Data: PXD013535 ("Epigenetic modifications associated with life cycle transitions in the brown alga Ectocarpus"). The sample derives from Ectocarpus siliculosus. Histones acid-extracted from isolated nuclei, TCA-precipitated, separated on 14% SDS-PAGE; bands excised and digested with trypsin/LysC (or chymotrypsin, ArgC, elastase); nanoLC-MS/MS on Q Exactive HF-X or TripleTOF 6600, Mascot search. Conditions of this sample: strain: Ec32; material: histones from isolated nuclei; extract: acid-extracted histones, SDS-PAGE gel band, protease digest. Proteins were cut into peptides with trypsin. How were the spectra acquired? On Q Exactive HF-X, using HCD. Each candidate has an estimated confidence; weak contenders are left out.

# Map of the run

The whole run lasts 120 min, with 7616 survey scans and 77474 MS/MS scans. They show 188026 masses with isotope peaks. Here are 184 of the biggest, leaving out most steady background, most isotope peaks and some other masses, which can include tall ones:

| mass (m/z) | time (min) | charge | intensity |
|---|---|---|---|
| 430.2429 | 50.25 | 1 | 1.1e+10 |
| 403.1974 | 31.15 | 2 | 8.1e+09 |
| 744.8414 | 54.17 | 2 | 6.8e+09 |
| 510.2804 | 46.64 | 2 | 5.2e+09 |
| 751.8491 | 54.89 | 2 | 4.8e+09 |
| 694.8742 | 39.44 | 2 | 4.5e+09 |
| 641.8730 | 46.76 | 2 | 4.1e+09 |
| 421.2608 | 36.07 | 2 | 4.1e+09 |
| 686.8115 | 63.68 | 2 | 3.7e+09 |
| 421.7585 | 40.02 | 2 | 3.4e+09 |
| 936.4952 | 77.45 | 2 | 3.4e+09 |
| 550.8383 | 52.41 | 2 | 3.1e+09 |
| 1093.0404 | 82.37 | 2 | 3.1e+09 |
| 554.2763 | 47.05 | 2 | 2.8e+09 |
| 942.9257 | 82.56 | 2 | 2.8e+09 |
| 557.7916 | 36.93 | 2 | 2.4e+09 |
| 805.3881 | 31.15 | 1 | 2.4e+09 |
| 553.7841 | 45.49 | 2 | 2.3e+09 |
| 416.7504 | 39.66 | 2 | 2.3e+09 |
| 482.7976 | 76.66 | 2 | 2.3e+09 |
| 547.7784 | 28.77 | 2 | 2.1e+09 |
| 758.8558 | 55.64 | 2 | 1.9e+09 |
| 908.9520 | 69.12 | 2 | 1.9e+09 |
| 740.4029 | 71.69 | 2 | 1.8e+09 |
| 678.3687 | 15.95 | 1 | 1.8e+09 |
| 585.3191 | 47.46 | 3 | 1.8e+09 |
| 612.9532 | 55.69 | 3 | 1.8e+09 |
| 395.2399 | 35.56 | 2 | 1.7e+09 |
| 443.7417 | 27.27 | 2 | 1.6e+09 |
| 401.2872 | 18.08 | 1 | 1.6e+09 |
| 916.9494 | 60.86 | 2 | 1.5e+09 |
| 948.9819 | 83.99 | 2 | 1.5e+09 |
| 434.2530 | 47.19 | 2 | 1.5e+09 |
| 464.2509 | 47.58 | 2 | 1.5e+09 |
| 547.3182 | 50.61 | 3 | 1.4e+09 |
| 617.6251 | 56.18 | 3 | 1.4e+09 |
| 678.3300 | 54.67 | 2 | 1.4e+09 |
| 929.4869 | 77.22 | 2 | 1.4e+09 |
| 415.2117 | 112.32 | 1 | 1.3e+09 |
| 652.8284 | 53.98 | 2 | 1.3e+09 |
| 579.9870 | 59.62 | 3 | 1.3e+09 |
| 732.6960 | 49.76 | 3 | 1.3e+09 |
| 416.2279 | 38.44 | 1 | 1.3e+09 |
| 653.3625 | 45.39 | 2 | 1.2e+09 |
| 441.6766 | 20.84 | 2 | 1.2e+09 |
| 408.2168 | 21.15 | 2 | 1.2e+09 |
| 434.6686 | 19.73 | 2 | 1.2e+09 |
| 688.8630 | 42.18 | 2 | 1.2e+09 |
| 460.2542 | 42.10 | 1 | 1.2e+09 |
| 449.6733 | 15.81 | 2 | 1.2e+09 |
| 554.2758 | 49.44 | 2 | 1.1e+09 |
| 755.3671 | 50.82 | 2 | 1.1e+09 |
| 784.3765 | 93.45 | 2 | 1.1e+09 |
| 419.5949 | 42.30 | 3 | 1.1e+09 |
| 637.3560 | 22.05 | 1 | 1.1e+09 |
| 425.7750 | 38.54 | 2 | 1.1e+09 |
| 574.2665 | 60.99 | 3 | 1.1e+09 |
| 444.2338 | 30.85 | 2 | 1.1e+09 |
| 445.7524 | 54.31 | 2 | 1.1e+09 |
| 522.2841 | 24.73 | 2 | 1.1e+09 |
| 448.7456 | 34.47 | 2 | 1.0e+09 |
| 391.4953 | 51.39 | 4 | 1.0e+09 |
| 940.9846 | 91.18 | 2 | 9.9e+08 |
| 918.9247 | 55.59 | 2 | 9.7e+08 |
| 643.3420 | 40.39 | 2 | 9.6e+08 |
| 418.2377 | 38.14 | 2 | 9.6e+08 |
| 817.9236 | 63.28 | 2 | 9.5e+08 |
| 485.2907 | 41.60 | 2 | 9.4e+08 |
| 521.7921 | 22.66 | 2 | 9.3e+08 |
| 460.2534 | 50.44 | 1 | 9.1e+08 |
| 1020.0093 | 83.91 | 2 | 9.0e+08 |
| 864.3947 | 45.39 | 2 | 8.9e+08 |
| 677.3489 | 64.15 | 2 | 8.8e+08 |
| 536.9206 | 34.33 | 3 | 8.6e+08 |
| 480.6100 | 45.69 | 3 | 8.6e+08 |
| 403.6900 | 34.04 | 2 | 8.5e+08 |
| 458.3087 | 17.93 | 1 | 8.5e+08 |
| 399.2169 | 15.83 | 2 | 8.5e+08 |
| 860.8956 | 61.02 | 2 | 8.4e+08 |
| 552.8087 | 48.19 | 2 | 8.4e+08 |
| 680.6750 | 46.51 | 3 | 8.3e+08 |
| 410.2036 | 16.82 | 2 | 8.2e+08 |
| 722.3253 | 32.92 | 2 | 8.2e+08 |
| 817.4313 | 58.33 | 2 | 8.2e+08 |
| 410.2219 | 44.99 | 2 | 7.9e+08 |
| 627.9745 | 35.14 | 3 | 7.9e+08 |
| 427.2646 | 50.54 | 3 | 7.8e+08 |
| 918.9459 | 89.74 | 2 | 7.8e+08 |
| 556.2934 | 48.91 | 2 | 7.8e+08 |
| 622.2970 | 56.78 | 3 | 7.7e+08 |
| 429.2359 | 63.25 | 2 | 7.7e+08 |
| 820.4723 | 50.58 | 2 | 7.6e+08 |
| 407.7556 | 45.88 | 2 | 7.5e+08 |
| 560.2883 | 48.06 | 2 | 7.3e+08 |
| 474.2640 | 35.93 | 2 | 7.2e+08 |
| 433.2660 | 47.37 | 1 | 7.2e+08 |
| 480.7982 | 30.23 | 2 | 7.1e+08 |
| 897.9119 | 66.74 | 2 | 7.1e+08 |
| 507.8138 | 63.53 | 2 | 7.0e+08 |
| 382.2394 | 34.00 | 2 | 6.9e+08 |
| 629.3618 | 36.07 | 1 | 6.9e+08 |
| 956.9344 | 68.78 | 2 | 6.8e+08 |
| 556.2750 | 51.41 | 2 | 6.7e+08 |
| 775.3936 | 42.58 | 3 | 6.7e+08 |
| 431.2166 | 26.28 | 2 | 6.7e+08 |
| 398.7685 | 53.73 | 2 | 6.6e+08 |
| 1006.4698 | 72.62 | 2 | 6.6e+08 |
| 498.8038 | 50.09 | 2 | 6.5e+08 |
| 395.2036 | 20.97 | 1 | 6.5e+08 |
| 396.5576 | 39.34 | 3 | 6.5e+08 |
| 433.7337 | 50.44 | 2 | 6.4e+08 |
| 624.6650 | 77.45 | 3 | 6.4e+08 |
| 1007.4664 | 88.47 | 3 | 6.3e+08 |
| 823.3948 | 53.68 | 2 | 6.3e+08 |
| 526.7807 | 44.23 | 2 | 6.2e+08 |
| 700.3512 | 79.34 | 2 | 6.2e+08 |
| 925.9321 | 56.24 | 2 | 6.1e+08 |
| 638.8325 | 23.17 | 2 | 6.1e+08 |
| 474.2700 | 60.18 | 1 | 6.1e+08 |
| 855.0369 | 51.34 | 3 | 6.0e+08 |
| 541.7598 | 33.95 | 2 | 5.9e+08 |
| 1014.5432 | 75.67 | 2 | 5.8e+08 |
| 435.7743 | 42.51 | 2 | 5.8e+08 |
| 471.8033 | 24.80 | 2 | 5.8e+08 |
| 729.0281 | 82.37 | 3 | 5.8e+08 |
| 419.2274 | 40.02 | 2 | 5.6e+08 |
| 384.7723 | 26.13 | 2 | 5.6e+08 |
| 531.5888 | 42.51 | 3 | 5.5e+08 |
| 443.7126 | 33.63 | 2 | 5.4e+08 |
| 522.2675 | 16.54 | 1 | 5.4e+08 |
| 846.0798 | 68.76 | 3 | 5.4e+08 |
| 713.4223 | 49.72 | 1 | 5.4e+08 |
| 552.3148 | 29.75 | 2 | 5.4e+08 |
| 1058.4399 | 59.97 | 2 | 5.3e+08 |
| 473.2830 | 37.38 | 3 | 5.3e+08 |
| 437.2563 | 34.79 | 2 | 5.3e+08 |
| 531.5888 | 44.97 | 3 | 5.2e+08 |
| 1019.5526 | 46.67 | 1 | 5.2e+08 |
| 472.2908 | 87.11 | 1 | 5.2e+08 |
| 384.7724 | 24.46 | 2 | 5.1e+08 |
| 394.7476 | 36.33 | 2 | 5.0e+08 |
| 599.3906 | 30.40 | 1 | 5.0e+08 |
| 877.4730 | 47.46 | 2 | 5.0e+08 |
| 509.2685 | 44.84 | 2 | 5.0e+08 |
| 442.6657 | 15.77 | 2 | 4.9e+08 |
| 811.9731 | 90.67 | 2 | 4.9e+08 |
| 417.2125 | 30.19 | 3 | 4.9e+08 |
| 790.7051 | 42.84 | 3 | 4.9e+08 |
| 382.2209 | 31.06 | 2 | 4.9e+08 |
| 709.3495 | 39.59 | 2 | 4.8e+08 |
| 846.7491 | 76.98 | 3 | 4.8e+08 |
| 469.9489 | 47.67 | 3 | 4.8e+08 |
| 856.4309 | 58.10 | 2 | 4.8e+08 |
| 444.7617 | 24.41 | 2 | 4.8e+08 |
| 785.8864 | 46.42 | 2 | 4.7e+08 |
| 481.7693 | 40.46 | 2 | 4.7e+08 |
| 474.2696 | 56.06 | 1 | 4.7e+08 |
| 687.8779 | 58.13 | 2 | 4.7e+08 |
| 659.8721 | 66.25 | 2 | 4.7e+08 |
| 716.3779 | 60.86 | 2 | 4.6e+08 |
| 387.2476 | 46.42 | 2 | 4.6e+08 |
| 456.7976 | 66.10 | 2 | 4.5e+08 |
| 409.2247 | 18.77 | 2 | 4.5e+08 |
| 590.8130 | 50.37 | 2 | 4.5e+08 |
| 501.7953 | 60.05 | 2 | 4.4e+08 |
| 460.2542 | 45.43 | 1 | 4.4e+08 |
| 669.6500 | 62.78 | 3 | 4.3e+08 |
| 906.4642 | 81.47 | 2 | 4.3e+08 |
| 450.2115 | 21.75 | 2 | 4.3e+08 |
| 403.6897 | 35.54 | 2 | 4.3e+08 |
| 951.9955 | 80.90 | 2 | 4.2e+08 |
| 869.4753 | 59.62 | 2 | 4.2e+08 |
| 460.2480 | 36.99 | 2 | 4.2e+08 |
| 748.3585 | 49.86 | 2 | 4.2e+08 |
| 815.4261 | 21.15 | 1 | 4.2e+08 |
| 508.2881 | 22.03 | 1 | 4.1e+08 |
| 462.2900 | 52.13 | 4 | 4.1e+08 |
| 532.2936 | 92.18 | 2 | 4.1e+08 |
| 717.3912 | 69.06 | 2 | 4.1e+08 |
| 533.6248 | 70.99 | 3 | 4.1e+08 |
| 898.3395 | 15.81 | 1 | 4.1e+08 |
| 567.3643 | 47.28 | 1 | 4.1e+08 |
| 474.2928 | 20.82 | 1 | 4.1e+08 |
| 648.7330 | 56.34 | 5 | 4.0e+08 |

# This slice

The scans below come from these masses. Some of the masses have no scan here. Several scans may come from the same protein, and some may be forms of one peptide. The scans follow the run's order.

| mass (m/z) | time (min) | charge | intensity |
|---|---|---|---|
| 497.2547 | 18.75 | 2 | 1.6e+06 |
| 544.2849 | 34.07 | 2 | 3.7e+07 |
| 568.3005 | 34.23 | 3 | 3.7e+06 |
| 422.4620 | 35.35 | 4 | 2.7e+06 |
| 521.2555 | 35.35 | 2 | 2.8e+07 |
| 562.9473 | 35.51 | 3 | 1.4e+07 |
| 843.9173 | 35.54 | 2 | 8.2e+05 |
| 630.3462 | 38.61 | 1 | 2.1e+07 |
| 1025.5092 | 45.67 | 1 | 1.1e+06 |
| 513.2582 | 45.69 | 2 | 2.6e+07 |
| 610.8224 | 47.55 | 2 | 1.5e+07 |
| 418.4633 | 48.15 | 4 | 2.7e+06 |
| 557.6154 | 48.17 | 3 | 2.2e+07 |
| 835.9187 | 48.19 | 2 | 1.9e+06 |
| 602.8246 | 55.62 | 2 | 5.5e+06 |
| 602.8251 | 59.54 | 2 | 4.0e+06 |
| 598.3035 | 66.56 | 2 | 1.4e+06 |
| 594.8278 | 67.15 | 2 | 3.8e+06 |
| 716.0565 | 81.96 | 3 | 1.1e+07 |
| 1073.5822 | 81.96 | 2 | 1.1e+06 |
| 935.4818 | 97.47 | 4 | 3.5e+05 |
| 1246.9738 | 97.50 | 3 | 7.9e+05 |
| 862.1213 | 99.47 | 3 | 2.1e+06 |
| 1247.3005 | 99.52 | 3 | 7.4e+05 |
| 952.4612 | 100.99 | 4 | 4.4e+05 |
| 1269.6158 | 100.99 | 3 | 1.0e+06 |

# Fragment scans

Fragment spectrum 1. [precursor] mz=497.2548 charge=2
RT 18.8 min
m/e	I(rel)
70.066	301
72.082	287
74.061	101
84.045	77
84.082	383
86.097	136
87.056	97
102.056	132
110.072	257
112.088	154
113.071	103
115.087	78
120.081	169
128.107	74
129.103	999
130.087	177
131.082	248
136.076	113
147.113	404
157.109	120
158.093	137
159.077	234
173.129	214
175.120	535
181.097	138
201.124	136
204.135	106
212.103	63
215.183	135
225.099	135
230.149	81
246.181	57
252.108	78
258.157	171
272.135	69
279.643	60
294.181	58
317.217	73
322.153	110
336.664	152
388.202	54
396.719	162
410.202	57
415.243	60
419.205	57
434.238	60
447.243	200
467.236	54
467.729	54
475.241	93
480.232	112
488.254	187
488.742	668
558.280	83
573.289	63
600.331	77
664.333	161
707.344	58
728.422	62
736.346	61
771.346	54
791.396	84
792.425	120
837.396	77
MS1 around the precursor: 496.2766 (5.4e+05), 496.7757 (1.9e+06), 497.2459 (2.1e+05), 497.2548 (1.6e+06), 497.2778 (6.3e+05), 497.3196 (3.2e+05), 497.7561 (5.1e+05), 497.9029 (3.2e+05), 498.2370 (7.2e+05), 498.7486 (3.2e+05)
Fragment matches:
175.120,y1
573.289,y4
736.346,y5
837.396,y6
419.205,y6^2
258.157,b2
558.280,b4
279.643,b4^2
336.664,b5^2
410.202,b6^2
157.109,y1-H2O
158.093,y1-NH3
488.254,precursor-H2O^2
488.742,precursor-NH3^2
74.061,immonium T
87.056,immonium N
110.072,immonium H
112.088,immonium R-NH3
120.081,immonium F
136.076,immonium Y
Likeliest peptide: RTYHNFR (99%)

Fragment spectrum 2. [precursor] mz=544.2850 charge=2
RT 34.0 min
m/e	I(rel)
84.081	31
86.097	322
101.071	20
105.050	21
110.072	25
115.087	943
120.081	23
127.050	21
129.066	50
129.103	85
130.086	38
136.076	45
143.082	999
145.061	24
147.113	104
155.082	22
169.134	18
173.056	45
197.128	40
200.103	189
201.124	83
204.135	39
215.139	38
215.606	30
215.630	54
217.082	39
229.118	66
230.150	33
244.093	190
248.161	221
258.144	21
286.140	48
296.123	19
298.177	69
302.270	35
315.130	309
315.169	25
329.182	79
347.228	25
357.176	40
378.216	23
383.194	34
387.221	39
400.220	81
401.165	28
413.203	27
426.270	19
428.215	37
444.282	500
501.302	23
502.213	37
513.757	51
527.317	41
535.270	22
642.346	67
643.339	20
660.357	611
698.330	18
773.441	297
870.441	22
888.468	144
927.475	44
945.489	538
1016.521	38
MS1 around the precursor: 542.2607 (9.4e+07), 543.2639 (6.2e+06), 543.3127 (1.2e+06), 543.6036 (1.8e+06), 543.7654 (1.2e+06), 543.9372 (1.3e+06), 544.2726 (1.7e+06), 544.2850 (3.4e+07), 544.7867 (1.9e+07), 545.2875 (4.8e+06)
Fragment matches:
147.113,y1
248.161,y2
347.228,y3
444.282,y4
660.357,y6
773.441,y7
387.221,y7^2
888.468,y8
945.489,y9
1016.521,y10
143.082,b2
200.103,b3
315.130,b4
428.215,b5
129.103,y1-H2O
130.086,y1-NH3
230.150,y2-H2O
426.270,y4-H2O
527.317,y5-H2O
642.346,y6-H2O
378.216,y7-H2O^2
927.475,y9-H2O
115.087,a2
400.220,a5
101.071,internal-AG-CO
129.066,internal-AG
145.061,internal-GD-CO
169.134,internal-PV-CO
173.056,internal-GD
197.128,internal-PV
201.124,internal-VT
217.082,internal-DT
229.118,internal-DI
244.093,internal-AGD
286.140,internal-GDI
298.177,internal-TPV
357.176,internal-AGDI
401.165,internal-GDID
413.203,internal-DTPV
84.081,immonium K-NH3
86.097,immonium L/I
Likeliest peptide: AAGDIDTPVTK (99%)

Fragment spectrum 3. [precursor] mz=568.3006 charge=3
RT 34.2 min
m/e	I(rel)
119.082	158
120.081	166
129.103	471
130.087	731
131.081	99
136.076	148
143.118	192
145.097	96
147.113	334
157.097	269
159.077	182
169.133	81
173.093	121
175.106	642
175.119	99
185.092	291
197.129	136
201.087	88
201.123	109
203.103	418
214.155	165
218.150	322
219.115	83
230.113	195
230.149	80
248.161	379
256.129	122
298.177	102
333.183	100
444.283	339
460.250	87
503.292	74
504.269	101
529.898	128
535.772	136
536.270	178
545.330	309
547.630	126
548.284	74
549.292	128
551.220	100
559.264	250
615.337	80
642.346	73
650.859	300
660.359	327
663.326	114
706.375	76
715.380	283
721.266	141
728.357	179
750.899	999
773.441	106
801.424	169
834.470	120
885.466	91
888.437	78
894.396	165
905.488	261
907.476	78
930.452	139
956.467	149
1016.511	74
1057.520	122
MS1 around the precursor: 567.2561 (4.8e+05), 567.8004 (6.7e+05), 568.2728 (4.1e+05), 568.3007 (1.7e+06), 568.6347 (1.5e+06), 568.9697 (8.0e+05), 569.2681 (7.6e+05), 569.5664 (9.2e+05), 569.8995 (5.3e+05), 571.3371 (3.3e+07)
Against scan 2, this peptide measures about 615.32 Da heavier. Recurring here: scan 2's y1, y2, y4, y6 and y7. Shifted by that mass: scan 2's b4 to 930.452 (b10 here).
Fragment matches:
147.113,y1
248.161,y2
444.283,y4
545.330,y5
660.359,y6
773.441,y7
615.337,y12^2
650.859,y13^2
715.380,y14^2
750.899,y15^2
801.424,y16^2
203.103,b2
930.452,b10
129.103,y1-H2O
130.087,y1-NH3
230.149,y2-H2O
642.346,y6-H2O
535.772,y11-NH3^2
706.375,y14-H2O^2
185.092,b2-H2O
256.129,b3-H2O
175.106,a2
145.097,internal-TA-CO
169.133,internal-PV-CO
173.093,internal-TA
197.129,internal-PV
201.087,internal-AE
201.123,internal-VT
214.155,internal-AK(+14.02)
298.177,internal-TPV
536.270,y11-NH3^2 isotope
Likeliest peptide: TTAEAK(+14.02)AAGDIDTPVTK (80%); else TTAEAKAAGD(+14.02)IDTPVTK (10%)
Too few site-determining ions to place the modification firmly.

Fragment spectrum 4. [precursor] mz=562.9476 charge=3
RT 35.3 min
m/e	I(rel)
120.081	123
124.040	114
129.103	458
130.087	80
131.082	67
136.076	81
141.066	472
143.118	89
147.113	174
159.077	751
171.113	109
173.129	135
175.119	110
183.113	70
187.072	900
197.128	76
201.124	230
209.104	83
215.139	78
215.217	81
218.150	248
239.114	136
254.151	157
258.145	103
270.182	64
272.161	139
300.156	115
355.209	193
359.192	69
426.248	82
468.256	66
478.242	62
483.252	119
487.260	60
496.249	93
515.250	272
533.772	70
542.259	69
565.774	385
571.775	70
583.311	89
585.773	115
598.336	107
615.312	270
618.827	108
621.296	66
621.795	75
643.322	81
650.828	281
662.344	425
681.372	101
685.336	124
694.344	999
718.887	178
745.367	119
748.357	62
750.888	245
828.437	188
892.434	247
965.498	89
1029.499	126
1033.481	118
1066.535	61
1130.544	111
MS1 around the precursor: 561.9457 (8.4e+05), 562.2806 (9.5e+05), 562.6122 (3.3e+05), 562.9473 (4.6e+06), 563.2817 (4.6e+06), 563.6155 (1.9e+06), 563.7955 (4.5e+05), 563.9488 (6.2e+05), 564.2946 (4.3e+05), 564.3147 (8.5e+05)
Fragment matches:
147.113,y1
218.150,y2
355.209,y3
426.248,y4
598.336,y6
745.367,y7
892.434,y8
1029.499,y9
515.250,y9^2
1130.544,y10
565.774,y10^2
615.312,y11^2
650.828,y12^2
694.344,y13^2
750.888,y14^2
187.072,b2
300.156,b3
129.103,y1-H2O
130.087,y1-NH3
201.124,y2-NH3
681.372,y7-CH4SO
828.437,y8-CH4SO
965.498,y9-CH4SO
483.252,y9-CH4SO^2
533.772,y10-CH4SO^2
583.311,y11-CH4SO^2
618.827,y12-CH4SO^2
662.344,y13-CH4SO^2
685.336,y13-H2O^2
718.887,y14-CH4SO^2
159.077,a2
272.161,a3
143.118,internal-AV-CO
171.113,internal-AV
209.104,internal-AH
239.114,internal-TH
258.145,internal-SAV
359.192,internal-SAVT
120.081,immonium F
Likeliest peptide: GEISAVTHFM(+15.99)TAAHAK (99%)

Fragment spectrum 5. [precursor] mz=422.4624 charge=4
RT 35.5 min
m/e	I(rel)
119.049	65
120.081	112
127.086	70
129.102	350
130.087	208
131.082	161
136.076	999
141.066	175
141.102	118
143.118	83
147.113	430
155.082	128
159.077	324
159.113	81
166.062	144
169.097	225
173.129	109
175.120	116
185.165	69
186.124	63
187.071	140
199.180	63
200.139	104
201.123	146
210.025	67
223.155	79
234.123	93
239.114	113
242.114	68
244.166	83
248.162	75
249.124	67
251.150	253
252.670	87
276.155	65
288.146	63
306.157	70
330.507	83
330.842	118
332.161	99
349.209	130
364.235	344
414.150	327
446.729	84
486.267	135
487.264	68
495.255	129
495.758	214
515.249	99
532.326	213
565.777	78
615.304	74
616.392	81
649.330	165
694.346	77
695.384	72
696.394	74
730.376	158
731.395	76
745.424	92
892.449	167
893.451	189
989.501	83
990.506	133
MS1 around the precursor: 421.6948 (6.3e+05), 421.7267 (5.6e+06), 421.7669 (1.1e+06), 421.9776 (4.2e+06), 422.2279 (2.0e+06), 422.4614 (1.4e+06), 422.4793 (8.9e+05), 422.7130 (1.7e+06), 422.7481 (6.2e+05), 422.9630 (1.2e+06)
Same neutral mass as scan 4, in a different charge state and at about the same time. Recurring here: scan 4's b2, y1, y8, y9^2, y10^2, y11^2 and y13^2.
Fragment matches:
147.113,y1
249.124,y7^3
892.449,y8
446.729,y8^2
515.249,y9^2
565.777,y10^2
615.304,y11^2
694.346,y13^2
187.071,b2
129.102,y1-H2O
130.087,y1-NH3
200.139,y2-H2O
201.123,y2-NH3
159.077,a2
120.081,immonium F
893.451,y8 isotope
Likeliest peptide: GEISAVTHFM(+15.99)TAAHAK (99%)
Probably mixed in: ILHPAYPGSVYHTTK (4+, m/z 421.73): y2 248.162, y3 349.209, b3 364.235, y4 486.267, b5 532.326, y5 649.330, b6 695.384, y9 989.501

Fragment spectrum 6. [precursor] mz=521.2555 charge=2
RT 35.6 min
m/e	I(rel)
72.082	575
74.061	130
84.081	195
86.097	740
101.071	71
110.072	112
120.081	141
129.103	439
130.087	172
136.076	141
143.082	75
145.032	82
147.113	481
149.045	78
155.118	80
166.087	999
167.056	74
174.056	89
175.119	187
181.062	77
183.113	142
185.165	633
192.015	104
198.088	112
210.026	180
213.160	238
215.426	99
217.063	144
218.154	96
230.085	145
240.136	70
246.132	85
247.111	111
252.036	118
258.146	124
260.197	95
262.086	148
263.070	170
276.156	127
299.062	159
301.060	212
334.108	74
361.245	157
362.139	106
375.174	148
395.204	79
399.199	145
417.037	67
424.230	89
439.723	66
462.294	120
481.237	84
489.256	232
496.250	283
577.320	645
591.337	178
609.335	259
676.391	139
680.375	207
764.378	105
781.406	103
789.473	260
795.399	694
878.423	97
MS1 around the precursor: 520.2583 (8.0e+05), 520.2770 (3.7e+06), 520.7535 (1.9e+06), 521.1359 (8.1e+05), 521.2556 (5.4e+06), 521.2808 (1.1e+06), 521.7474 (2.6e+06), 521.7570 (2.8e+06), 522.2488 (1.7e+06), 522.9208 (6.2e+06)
Fragment matches:
175.119,y1
395.204,y3
496.250,y4
609.335,y5
680.375,y6
795.399,y7
247.111,b2
362.139,b3
183.113,b2-CH4SO
489.256,precursor-CH4SO^2
334.108,internal-M(+15.99)DA
72.082,immonium V
74.061,immonium T
86.097,immonium L/I
136.076,immonium Y
Likeliest peptide: VM(+15.99)DAITGYR (99%)

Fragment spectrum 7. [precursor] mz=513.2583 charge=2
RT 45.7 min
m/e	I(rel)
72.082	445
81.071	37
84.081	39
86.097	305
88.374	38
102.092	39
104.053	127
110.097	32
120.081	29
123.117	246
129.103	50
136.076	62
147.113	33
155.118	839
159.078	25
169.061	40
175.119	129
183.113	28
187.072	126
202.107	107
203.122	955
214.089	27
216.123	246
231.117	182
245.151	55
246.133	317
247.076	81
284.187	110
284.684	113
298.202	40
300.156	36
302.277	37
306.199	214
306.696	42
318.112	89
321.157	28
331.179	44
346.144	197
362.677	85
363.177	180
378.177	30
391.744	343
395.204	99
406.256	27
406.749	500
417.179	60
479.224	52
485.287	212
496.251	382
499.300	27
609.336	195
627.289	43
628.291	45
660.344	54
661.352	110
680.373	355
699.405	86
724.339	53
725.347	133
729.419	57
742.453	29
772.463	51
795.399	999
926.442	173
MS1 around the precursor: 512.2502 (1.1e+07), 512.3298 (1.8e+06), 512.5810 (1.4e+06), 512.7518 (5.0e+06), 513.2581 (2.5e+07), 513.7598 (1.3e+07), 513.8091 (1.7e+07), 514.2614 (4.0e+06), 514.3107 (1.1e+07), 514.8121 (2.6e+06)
Relative to scan 6, this peptide measures about 15.99 Da lighter. Shared peaks include scan 6's y1, y3, y4, y5, y6 and y7. Moved by the same mass: that scan's b2 to 231.117, b3 to 346.144.
Fragment matches:
175.119,y1
395.204,y3
496.251,y4
609.336,y5
680.373,y6
795.399,y7
926.442,y8
231.117,b2
346.144,b3
417.179,b4
321.157,y2-NH3
378.177,y3-NH3
479.224,y4-NH3
203.122,a2
159.078,internal-TG
187.072,internal-DA
247.076,internal-MD
300.156,internal-DAI
318.112,internal-MDA
72.082,immonium V
86.097,immonium L/I
104.053,immonium M
136.076,immonium Y
Likeliest peptide: VMDAITGYR (99%)

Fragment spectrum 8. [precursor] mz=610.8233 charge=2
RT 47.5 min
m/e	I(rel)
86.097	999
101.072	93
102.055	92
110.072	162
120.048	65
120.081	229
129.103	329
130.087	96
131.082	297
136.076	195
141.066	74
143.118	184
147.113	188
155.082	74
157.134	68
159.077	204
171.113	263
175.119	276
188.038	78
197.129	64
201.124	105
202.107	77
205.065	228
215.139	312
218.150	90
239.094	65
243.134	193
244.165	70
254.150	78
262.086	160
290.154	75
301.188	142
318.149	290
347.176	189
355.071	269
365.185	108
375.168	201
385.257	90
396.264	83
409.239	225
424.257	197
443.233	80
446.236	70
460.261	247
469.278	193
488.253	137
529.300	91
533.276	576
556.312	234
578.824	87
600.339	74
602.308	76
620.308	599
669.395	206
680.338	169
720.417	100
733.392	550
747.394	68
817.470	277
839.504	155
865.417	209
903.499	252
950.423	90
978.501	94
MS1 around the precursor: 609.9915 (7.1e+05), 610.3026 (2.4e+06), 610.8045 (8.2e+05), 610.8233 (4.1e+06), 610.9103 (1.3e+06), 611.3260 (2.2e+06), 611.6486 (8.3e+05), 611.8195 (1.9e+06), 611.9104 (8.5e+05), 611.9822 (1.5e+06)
Fragment matches:
147.113,y1
218.150,y2
365.185,y3
533.276,y5
620.308,y6
733.392,y7
903.499,y9
171.113,b2
318.149,b3
375.168,b4
488.253,b5
129.103,y1-H2O
130.087,y1-NH3
201.124,y2-NH3
301.188,y3-CH4SO
347.176,y3-H2O
469.278,y5-CH4SO
556.312,y6-CH4SO
669.395,y7-CH4SO
839.504,y9-CH4SO
254.150,b3-CH4SO
424.257,b5-CH4SO
143.118,a2
290.154,a3
460.261,a5
578.824,precursor-CH4SO^2
602.308,precursor-NH3^2
205.065,internal-GM(+15.99)
262.086,internal-GM(+15.99)G
86.097,immonium L/I
Likeliest peptide: LGM(+15.99)GLLSPAM(+15.99)AK (99%)

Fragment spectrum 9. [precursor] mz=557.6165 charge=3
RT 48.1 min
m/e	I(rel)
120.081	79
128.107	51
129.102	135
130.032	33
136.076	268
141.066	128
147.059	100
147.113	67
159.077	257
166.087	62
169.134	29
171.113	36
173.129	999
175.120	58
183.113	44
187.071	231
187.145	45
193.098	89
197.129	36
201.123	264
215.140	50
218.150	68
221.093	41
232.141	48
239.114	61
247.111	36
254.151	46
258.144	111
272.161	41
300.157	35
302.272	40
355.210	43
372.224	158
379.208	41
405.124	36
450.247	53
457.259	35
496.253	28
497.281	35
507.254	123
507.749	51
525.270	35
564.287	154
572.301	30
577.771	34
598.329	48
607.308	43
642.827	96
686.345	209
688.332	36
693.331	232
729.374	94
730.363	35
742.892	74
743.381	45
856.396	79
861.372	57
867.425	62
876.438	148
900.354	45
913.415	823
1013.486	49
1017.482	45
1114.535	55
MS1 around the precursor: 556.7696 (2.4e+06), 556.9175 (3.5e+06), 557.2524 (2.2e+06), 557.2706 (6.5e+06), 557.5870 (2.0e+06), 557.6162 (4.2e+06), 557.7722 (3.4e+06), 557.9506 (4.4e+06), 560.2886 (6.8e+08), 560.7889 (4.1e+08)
Compared with scan 5, the neutral mass is about 15.99 Da lighter. The peaks in common include scan 5's b2 and y1. Shifted by that mass, divided by the ion's charge: that scan's y8 to 876.438, y9^2 to 507.254, y11^2 to 607.308, y13^2 to 686.345.
Fragment matches:
147.113,y1
218.150,y2
355.210,y3
497.281,y5
598.329,y6
729.374,y7
876.438,y8
1013.486,y9
507.254,y9^2
1114.535,y10
607.308,y11^2
642.827,y12^2
686.345,y13^2
742.892,y14^2
187.071,b2
300.157,b3
129.102,y1-H2O
201.123,y2-NH3
159.077,a2
272.161,a3
258.144,internal-SAV
120.081,immonium F
Likeliest peptide: GEISAVTHFMTAAHAK (99%)

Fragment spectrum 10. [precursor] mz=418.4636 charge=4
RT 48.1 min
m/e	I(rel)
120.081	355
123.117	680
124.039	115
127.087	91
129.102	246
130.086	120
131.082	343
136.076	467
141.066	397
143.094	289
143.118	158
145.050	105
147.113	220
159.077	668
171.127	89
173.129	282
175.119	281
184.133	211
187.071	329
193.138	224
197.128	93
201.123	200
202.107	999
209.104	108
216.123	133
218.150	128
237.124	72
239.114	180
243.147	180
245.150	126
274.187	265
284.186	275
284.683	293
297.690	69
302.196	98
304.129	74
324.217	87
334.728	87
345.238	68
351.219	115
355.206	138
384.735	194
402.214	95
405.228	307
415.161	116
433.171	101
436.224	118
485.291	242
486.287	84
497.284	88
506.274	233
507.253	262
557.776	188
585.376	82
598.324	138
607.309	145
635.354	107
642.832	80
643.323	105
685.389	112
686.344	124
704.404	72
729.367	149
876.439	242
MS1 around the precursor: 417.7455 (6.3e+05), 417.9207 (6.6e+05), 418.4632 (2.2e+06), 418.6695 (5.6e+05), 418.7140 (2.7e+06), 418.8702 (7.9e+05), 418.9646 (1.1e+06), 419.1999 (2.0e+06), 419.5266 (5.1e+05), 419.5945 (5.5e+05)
Same neutral mass as scan 9, at another charge and at about the same time. Shared peaks include scan 9's y5, y6, y7, y8, y9^2, y11^2, y12^2 and y13^2.
Fragment matches:
147.113,y1
218.150,y2
355.206,y3
497.284,y5
598.324,y6
729.367,y7
876.439,y8
507.253,y9^2
557.776,y10^2
607.309,y11^2
642.832,y12^2
686.344,y13^2
187.071,b2
129.102,y1-H2O
130.086,y1-NH3
201.123,y2-NH3
159.077,a2
120.081,immonium F
Likeliest peptide: GEISAVTHFMTAAHAK (99%)

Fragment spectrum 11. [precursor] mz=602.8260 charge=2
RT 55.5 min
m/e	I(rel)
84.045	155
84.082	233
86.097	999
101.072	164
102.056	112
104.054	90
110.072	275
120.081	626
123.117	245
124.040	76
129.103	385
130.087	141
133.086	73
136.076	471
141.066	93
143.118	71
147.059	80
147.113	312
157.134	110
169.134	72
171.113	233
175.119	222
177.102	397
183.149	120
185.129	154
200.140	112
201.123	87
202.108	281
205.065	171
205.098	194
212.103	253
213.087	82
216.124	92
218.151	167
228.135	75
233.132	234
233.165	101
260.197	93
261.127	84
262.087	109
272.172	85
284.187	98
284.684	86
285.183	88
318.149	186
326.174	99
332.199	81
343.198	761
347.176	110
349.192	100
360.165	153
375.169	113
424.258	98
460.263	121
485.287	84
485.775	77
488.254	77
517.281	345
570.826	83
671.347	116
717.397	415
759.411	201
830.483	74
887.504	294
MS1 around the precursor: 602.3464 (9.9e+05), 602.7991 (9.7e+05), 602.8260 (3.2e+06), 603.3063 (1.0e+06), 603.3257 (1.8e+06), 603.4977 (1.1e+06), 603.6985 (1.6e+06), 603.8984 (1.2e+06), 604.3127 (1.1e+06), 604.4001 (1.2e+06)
Relative to scan 8, the neutral mass is about 15.99 Da lighter. The peaks in common include that scan's b2, b3, b4, b5, y1 and y2. Moved by the same mass: scan 8's y3 to 349.192, y5 to 517.281, y7 to 717.397, y9 to 887.504.
Fragment matches:
147.113,y1
218.151,y2
349.192,y3
517.281,y5
717.397,y7
830.483,y8
887.504,y9
171.113,b2
318.149,b3
375.169,b4
488.254,b5
129.103,y1-H2O
130.087,y1-NH3
200.140,y2-H2O
201.123,y2-NH3
424.258,b5-CH4SO
143.118,a2
347.176,a4
460.263,a5
570.826,precursor-CH4SO^2
262.087,internal-GM(+15.99)G
84.082,immonium K-NH3
86.097,immonium L/I
104.054,immonium M
Likeliest peptide: LGM(+15.99)GLLSPAMAK (99%)

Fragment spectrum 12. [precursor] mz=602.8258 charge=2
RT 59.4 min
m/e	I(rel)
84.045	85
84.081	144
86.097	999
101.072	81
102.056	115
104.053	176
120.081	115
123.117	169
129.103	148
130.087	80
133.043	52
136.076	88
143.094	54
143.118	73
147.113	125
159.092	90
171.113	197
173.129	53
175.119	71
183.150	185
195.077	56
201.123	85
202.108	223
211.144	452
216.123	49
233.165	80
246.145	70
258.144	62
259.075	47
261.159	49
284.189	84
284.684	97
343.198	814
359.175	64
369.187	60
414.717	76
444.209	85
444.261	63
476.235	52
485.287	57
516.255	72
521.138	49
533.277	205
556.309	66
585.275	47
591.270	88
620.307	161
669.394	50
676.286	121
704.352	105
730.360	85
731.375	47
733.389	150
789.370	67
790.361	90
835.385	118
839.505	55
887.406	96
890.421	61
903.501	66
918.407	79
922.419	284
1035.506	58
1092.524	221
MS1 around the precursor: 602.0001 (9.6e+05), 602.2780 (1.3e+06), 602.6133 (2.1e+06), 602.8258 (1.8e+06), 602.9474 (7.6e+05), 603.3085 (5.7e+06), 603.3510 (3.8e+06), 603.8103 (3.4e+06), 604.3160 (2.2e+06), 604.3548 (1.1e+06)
Against scan 8, this peptide measures about 16.00 Da lighter. Shared peaks include that scan's b2, y1, y5, y6, y7 and y9. Shifted by that mass: scan 8's b4 to 359.175.
Fragment matches:
147.113,y1
533.277,y5
620.307,y6
733.389,y7
903.501,y9
171.113,b2
359.175,b4
129.103,y1-H2O
130.087,y1-NH3
201.123,y2-NH3
556.309,y6-CH4SO
669.394,y7-CH4SO
143.118,a2
84.081,immonium K-NH3
86.097,immonium L/I
104.053,immonium M
Likeliest peptide: LGMGLLSPAM(+15.99)AK (99%)
Probably mixed in: IGLSMIDEAEK (2+, m/z 603.31): y4 476.235, y7 835.385, y8 922.419, y9 1035.506, y10 1092.524

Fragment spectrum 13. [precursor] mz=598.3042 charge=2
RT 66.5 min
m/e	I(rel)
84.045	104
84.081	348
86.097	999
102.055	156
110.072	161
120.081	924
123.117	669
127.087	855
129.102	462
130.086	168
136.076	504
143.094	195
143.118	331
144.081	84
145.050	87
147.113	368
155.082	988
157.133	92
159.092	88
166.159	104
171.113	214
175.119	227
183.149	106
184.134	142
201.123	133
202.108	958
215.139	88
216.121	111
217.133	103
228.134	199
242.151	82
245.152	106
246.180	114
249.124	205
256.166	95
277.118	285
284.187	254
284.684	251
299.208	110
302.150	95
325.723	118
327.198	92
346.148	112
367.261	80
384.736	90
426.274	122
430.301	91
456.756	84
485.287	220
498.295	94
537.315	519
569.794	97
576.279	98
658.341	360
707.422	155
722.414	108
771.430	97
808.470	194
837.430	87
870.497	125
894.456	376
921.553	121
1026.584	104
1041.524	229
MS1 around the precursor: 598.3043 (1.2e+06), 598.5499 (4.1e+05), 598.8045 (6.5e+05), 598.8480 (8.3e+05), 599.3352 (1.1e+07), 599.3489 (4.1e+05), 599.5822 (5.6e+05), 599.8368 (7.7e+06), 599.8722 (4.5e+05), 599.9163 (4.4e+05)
Fragment matches:
147.113,y1
246.180,y2
430.301,y4
722.414,y6
837.430,y7
894.456,y8
1041.524,y9
569.794,y10^2
155.082,b2
302.150,b3
129.102,y1-H2O
130.086,y1-NH3
127.087,a2
84.045,immonium E-H2O
84.081,immonium K-NH3
86.097,immonium L/I
102.055,immonium E
120.081,immonium F
136.076,immonium Y
Likeliest peptide: GPFGDYEALVK (99%)

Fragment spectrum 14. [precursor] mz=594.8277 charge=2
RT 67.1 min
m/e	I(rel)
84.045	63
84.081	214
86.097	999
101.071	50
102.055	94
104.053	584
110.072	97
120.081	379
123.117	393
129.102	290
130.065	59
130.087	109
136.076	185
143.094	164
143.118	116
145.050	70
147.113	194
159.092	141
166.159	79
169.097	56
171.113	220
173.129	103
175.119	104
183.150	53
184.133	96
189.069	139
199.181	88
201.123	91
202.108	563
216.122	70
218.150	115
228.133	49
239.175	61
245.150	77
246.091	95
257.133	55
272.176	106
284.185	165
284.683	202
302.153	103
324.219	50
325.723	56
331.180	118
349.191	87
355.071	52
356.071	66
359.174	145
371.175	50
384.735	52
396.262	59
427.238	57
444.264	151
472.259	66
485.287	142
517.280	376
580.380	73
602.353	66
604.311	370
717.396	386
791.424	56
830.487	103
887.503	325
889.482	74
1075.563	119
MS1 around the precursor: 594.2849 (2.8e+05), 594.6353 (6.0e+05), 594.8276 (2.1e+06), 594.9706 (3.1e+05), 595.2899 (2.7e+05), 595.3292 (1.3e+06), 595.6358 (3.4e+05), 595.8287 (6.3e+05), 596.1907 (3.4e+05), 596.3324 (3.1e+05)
Against scan 12, this peptide measures about 16.00 Da lighter. Recurring here: scan 12's b2, b4 and y1. Shifted by that mass: that scan's y5 to 517.280, y6 to 604.311, y7 to 717.396, y9 to 887.503.
Fragment matches:
147.113,y1
218.150,y2
349.191,y3
517.280,y5
604.311,y6
717.396,y7
830.487,y8
887.503,y9
1075.563,y11
171.113,b2
302.153,b3
359.174,b4
472.259,b5
129.102,y1-H2O
130.087,y1-NH3
201.123,y2-NH3
331.180,y3-H2O
143.118,a2
444.264,a5
169.097,internal-PA
189.069,internal-GM
246.091,internal-GMG
371.175,internal-PAMA
84.081,immonium K-NH3
86.097,immonium L/I
104.053,immonium M
Likeliest peptide: LGMGLLSPAMAK (99%)

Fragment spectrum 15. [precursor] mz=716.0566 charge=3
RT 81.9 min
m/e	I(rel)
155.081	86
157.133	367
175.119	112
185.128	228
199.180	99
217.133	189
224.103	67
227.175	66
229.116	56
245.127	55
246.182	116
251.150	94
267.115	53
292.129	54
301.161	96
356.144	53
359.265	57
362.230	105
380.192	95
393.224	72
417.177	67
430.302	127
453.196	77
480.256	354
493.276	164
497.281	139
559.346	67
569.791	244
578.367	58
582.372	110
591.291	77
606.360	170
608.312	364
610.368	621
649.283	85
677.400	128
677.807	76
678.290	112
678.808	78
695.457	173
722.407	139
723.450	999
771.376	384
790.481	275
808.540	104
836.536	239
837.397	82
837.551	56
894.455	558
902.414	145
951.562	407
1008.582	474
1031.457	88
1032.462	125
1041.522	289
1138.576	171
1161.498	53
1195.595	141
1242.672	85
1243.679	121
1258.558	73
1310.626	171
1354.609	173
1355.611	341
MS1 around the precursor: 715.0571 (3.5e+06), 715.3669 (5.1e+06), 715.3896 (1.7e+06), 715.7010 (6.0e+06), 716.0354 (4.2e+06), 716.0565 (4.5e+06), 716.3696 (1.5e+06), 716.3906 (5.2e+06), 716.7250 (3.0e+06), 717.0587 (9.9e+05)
Against scan 13, this peptide measures about 950.55 Da heavier. Recurring here: that scan's y2, y4, y6, y8, y9 and y10^2.
Fragment matches:
246.182,y2
359.265,y3
430.302,y4
559.346,y5
722.407,y6
894.455,y8
1041.522,y9
1138.576,y10
569.791,y10^2
1195.595,y11
1310.626,y12
301.161,b3
497.281,b5
610.368,b6
723.450,b7
362.230,b7^2
836.536,b8
951.562,b9
1008.582,b10
480.256,b5-NH3
582.372,a6
695.457,a7
808.540,a8
155.081,internal-GP
199.180,internal-IL-CO
217.133,internal-PF-CO
227.175,internal-IL
229.116,internal-ID
245.127,internal-PF
417.177,internal-DGPF
Likeliest peptide: SGRPVILIDGPFGDYEALVK (99%)
Probably mixed in: ALLELHLPPEEMYQSFAR (3+, m/z 715.37): y1 175.119, b2 185.128, y3 393.224, y5 608.312, b6 677.400, y6 771.376, b7 790.481, y7 902.414, y8 1031.457, b11 1242.672, y11 1354.609

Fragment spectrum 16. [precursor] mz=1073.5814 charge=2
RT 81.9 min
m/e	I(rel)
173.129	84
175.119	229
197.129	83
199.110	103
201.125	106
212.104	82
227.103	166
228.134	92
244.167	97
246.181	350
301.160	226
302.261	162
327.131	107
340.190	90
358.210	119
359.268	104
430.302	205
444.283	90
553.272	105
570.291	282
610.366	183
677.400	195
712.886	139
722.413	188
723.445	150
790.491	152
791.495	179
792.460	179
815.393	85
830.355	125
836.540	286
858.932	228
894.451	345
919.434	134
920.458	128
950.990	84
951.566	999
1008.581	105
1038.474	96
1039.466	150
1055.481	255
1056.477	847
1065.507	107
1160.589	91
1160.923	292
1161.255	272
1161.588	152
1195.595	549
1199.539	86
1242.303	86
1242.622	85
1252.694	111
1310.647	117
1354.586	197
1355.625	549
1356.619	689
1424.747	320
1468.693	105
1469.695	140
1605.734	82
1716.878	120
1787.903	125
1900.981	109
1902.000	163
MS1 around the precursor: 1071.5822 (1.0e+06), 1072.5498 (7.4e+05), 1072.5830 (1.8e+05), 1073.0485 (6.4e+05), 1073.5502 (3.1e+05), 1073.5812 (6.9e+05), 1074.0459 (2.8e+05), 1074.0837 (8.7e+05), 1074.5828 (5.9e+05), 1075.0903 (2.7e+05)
The same neutral mass as scan 15, at another charge and at about the same time. Recurring here: scan 15's b10, y2, y3, y4, y6, y8, y11 and y12.
Fragment matches:
246.181,y2
359.268,y3
430.302,y4
722.413,y6
894.451,y8
1195.595,y11
1310.647,y12
301.160,b3
610.366,b6
723.445,b7
836.540,b8
951.566,b9
1008.581,b10
1252.694,b12
1424.747,b14
712.886,b14^2
1716.878,b16
858.932,b16^2
1787.903,b17
1900.981,b18
950.990,b18^2
1902.000,b18 isotope
Likeliest peptide: SGRPVILIDGPFGDYEALVK (99%)

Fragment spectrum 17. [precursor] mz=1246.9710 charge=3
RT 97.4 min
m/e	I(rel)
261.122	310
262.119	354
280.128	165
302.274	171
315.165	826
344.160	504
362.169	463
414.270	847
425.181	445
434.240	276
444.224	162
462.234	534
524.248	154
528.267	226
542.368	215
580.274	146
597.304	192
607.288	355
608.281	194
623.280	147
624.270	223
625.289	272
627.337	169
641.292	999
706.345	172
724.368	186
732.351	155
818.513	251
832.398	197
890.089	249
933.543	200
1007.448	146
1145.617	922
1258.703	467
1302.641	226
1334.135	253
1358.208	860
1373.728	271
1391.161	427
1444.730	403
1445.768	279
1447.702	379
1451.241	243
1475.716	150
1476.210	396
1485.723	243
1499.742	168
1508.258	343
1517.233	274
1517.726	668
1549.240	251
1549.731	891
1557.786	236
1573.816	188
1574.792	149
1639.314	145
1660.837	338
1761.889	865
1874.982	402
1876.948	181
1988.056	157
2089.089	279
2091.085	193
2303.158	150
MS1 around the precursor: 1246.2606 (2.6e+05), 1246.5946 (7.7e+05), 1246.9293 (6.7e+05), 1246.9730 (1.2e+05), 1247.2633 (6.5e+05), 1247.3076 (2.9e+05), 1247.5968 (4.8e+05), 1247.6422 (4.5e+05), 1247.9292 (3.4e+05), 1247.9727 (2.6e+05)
Fragment matches:
414.270,y4
542.368,y5
818.513,y7
933.543,y8
1145.617,y10
1258.703,y11
1373.728,y12
1573.816,y14
1660.837,y15
1761.889,y16
1874.982,y17
1988.056,y18
2089.089,y19
2303.158,y21
1358.208,y25^2
1451.241,y27^2
1508.258,y28^2
1557.786,y29^2
1639.314,y30^2
315.165,b3
462.234,b4
625.289,b5
724.368,b6
1499.742,y28-NH3^2
444.224,b4-H2O
607.288,b5-H2O
608.281,b5-NH3
706.345,b6-H2O
1007.448,b9-NH3
434.240,a4
597.304,a5
262.119,internal-NF
425.181,internal-NFY
524.248,internal-VNFY
528.267,internal-PTLTD
627.337,internal-PTLTDV
732.351,internal-PDDLYK
Likeliest peptide: TVNFYVNGEPTLTDVTLITSEADLPDDLYKPGLK (99%)

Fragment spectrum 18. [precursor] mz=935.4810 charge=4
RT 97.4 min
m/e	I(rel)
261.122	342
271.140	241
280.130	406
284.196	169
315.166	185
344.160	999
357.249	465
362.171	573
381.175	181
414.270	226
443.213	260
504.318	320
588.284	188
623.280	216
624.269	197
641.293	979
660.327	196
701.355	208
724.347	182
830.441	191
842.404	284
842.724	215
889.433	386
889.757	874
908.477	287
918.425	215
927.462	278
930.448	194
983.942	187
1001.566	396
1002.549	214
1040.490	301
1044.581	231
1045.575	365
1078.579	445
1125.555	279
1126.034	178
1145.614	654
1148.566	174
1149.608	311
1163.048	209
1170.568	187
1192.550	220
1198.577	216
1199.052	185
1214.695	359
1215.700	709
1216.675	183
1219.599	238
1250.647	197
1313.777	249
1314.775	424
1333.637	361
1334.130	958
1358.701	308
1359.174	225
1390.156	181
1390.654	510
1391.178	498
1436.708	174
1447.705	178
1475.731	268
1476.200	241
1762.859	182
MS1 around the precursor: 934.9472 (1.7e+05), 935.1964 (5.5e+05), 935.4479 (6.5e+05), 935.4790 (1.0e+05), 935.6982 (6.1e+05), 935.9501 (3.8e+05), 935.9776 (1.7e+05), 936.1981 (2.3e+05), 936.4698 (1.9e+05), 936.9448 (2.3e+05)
The same neutral mass as scan 17, in a different charge state and at about the same time. Shared peaks include that scan's b3, y4 and y10.
Fragment matches:
414.270,y4
1145.614,y10
315.166,b3
1436.708,b13
1250.647,y23-NH3^2
Likeliest peptide: TVNFYVNGEPTLTDVTLITSEADLPDDLYKPGLK (60%)

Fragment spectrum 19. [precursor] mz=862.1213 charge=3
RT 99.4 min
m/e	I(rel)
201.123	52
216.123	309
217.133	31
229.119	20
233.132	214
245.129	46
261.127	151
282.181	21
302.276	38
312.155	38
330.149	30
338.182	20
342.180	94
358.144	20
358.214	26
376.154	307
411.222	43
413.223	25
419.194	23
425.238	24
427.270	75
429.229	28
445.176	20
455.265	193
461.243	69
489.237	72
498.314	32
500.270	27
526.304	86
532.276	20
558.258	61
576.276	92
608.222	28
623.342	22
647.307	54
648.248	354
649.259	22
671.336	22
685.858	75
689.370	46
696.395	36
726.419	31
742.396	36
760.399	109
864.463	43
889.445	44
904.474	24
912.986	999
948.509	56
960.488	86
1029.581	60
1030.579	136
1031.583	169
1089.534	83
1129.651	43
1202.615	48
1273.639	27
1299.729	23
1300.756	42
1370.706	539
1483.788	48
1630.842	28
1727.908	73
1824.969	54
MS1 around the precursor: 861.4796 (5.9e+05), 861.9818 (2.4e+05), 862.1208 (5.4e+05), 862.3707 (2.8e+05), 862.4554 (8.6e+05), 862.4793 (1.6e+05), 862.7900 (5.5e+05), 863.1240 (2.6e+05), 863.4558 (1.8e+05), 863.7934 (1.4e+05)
Fragment matches:
338.182,y2
689.370,y5
889.445,y7
960.488,y8
1089.534,y9
1202.615,y10
1273.639,y11
1370.706,y12
685.858,y12^2
1483.788,y13
742.396,y13^2
1630.842,y14
1727.908,y15
864.463,y15^2
912.986,y16^2
948.509,y17^2
261.127,b2
376.154,b3
489.237,b4
576.276,b5
760.399,b7
904.474,y16-NH3^2
312.155,b3-CH4SO
358.144,b3-H2O
425.238,b4-CH4SO
558.258,b5-H2O
671.336,b6-H2O
696.395,b7-CH4SO
233.132,a2
461.243,a4
201.123,internal-IS
217.133,internal-PF-CO
229.119,internal-ID
245.129,internal-PF
282.181,internal-LAP
342.180,internal-PPF
358.214,internal-PFL
411.222,internal-PALE
455.265,internal-PPFL
526.304,internal-PFLPA
Likeliest peptide: M(+15.99)IDISLAPPFLPALEAEAITHYR (99%)

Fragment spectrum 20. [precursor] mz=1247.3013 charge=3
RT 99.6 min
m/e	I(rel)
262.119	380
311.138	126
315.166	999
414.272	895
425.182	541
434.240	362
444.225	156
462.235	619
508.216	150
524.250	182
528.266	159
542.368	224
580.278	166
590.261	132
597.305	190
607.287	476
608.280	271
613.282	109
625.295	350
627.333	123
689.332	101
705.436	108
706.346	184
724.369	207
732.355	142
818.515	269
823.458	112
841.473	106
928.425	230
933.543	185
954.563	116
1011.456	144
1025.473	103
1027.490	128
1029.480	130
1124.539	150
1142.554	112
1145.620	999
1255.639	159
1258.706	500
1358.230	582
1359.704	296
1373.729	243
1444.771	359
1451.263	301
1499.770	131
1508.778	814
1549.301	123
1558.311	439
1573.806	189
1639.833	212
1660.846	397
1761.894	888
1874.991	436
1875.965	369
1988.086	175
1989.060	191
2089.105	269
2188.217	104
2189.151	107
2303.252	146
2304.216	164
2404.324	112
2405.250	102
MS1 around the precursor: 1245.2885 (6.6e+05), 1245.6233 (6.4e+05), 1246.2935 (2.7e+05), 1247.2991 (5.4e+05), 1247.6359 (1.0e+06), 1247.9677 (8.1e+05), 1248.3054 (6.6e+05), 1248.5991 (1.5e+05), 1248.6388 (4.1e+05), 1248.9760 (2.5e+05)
Relative to scan 17, this peptide measures about 0.99 Da heavier. The peaks in common include scan 17's y14, y15, y16, y17, y18, y19, y25^2 and y27^2. Moved by the same mass, divided by the ion's charge: that scan's y28^2 to 1508.778, y29^2 to 1558.311, y30^2 to 1639.833.
Fragment matches:
414.272,y4
542.368,y5
705.436,y6
818.515,y7
933.543,y8
1145.620,y10
1258.706,y11
1373.729,y12
1444.771,y13
1573.806,y14
1660.846,y15
1761.894,y16
1874.991,y17
1988.086,y18
2089.105,y19
1358.230,y25^2
1451.263,y27^2
1508.778,y28^2
1558.311,y29^2
1639.833,y30^2
315.166,b3
462.235,b4
625.295,b5
724.369,b6
1025.473,b9
1499.770,y28-H2O^2
1549.301,y29-H2O^2
444.225,b4-H2O
607.287,b5-H2O
608.280,b5-NH3
434.240,a4
597.305,a5
262.119,internal-NF
311.138,internal-FY
425.182,internal-NFY
524.250,internal-VNFY
528.266,internal-PTLTD
627.333,internal-PTLTDV
732.355,internal-PDDLYK
Likeliest peptide: TVNFYVN(+0.98)GEPTLTDVTLITSEADLPDDLYKPGLK (98%)

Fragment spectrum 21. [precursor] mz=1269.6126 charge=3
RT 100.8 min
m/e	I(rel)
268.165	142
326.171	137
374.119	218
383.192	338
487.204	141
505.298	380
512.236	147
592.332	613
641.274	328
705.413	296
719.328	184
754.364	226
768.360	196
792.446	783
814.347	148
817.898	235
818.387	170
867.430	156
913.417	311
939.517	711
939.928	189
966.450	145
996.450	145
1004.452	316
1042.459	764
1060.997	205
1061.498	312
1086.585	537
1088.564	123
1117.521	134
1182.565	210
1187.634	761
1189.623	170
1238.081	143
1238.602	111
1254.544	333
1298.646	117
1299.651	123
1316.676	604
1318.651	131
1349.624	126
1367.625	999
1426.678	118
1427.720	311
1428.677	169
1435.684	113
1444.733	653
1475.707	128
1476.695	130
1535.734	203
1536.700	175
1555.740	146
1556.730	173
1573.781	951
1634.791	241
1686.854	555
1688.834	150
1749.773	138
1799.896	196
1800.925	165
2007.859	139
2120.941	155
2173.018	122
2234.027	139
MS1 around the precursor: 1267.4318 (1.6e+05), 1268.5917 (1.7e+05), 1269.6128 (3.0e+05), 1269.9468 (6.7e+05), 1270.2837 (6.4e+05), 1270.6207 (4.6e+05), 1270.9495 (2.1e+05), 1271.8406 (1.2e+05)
Fragment matches:
505.298,y5
592.332,y6
705.413,y7
792.446,y8
939.517,y9
1086.585,y10
1187.634,y11
1316.676,y12
1444.733,y13
1573.781,y14
1686.854,y15
814.347,b7
913.417,b8
1042.459,b9
1254.544,b11
1367.625,b12
1535.734,b14
768.360,b14^2
1634.791,b15
817.898,b15^2
939.928,b17^2
1004.452,b18^2
1060.997,b19^2
2234.027,b20
1117.521,b20^2
1298.646,y12-H2O
1299.651,y12-NH3
1427.720,y13-NH3
1555.740,y14-H2O
1556.730,y14-NH3
1349.624,b12-H2O
268.165,internal-PAV
326.171,internal-VEP
374.119,internal-DEE
383.192,internal-PAVD
487.204,internal-DEEL
512.236,internal-PAVDE
641.274,internal-PAVDEE
1061.498,b19^2 isotope
Likeliest peptide: GETNQFHVEPDLPAVDEELLEQETFFSLSGSITK (99%)

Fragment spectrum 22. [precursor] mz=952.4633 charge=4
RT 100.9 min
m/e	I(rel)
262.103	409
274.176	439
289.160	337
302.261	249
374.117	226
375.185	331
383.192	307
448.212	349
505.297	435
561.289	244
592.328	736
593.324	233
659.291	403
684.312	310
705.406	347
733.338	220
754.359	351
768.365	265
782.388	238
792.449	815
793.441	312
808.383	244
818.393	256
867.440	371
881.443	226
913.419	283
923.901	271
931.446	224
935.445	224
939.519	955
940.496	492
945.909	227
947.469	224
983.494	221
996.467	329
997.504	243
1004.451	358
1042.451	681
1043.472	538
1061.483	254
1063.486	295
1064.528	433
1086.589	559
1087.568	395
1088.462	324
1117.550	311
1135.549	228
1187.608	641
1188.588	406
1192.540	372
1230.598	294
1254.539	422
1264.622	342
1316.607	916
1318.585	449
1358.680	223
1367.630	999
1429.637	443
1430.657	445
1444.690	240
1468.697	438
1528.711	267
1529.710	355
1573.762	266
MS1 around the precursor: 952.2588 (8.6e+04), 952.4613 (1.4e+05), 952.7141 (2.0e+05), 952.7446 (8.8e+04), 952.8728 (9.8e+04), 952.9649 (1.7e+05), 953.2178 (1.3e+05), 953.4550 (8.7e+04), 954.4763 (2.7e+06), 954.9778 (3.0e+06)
Same neutral mass as scan 21, in a different charge state and at about the same time. Recurring here: scan 21's y5, y6, y7, y8, y9, y10, y11 and y14.
Fragment matches:
505.297,y5
592.328,y6
705.406,y7
792.449,y8
939.519,y9
1086.589,y10
1187.608,y11
1573.762,y14
913.419,b8
1042.451,b9
1254.539,b11
1367.630,b12
684.312,b12^2
768.365,b14^2
1004.451,b18^2
1117.550,b20^2
659.291,b6-H2O
448.212,b8-H2O^2
374.117,internal-DEE
383.192,internal-PAVD
Likeliest peptide: GETNQFHVEPDLPAVDEELLEQETFFSLSGSITK (90%)

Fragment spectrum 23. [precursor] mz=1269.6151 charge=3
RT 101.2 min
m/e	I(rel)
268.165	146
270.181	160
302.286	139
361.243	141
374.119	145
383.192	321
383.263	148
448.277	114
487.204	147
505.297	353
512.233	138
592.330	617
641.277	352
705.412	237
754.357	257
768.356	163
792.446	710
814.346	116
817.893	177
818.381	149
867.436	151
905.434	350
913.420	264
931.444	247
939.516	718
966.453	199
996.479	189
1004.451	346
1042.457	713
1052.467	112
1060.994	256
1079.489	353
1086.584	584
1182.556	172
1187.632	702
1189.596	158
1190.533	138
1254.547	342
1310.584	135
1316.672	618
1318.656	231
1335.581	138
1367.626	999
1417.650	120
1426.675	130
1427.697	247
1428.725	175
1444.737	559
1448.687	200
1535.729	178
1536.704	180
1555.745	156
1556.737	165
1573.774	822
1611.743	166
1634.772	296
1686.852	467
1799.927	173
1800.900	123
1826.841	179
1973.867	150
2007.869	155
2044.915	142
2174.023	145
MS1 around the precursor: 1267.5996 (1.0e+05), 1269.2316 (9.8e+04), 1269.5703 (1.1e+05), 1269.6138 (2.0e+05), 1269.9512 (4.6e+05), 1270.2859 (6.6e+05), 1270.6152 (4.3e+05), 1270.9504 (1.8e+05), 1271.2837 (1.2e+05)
The same neutral mass as scan 22, at another charge and at about the same time. The peaks in common include that scan's y5, y6, y7, y8, y9, y10, y11 and y14.
Fragment matches:
361.243,y3
448.277,y4
505.297,y5
592.330,y6
705.412,y7
792.446,y8
939.516,y9
1086.584,y10
1187.632,y11
1316.672,y12
1444.737,y13
1573.774,y14
1686.852,y15
1799.927,y16
814.346,b7
913.420,b8
1042.457,b9
1254.547,b11
1367.626,b12
1535.729,b14
768.356,b14^2
1634.772,b15
817.893,b15^2
2007.869,b18
1004.451,b18^2
1060.994,b19^2
1427.697,y13-NH3
1555.745,y14-H2O
1556.737,y14-NH3
1052.467,b19-NH3^2
268.165,internal-PAV
374.119,internal-DEE
383.192,internal-PAVD
487.204,internal-DEEL
512.233,internal-PAVDE
641.277,internal-PAVDEE
Likeliest peptide: GETNQFHVEPDLPAVDEELLEQETFFSLSGSITK (99%)

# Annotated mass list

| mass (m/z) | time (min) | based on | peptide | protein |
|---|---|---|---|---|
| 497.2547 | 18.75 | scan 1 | RTYHNFR | MPDH1 |
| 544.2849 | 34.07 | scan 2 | AAGDIDTPVTK | MPDH1 |
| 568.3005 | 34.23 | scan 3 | TTAEAK(+14.02)AAGDIDTPVTK (site uncertain) | MPDH1 |
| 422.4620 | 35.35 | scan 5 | GEISAVTHFM(+15.99)TAAHAK | MPDH1 |
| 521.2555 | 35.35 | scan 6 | VM(+15.99)DAITGYR | MPDH1 |
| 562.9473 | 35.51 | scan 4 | GEISAVTHFM(+15.99)TAAHAK | MPDH1 |
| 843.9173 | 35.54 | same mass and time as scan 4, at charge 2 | GEISAVTHFM(+15.99)TAAHAK | MPDH1 |
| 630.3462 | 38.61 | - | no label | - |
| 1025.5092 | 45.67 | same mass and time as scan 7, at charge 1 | VMDAITGYR | MPDH1 |
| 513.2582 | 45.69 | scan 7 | VMDAITGYR | MPDH1 |
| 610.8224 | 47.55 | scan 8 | LGM(+15.99)GLLSPAM(+15.99)AK | MPDH1 |
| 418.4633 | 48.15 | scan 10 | GEISAVTHFMTAAHAK | MPDH1 |
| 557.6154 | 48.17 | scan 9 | GEISAVTHFMTAAHAK | MPDH1 |
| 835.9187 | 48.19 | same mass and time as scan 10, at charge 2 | GEISAVTHFMTAAHAK | MPDH1 |
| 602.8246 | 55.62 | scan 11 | LGM(+15.99)GLLSPAMAK | MPDH1 |
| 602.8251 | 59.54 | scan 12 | LGMGLLSPAM(+15.99)AK | MPDH1 |
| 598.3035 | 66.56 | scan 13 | GPFGDYEALVK | MPDH1 |
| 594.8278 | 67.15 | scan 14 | LGMGLLSPAMAK | MPDH1 |
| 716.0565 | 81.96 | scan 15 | SGRPVILIDGPFGDYEALVK | MPDH1 |
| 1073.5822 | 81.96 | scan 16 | SGRPVILIDGPFGDYEALVK | MPDH1 |
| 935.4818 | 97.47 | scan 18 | TVNFYVNGEPTLTDVTLITSEADLPDDLYKPGLK (uncertain) | MPDH1, if the peptide is right |
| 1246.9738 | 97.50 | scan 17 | TVNFYVNGEPTLTDVTLITSEADLPDDLYKPGLK | MPDH1 |
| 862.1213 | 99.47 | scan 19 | M(+15.99)IDISLAPPFLPALEAEAITHYR | MPDH1 |
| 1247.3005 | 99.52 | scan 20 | TVNFYVN(+0.98)GEPTLTDVTLITSEADLPDDLYKPGLK | MPDH1 |
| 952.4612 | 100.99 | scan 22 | GETNQFHVEPDLPAVDEELLEQETFFSLSGSITK | MPDH1 |
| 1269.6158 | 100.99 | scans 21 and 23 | GETNQFHVEPDLPAVDEELLEQETFFSLSGSITK | MPDH1 |

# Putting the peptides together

- Scans 1, 2, 3, 4, 5, 6, 7, 8, 9, 10, 11, 12, 13, 14, 15, 16, 17, 19, 20, 21, 22 and 23: 11 peptides of Mannitol 1-phosphate dehydrogenase (MPDH1, D7FMJ8). These scans cover residues 1-30, 39-81, 97-112, 125-141, 151-182 and 187-220 of its 525 residues. Scan 18 may belong here too.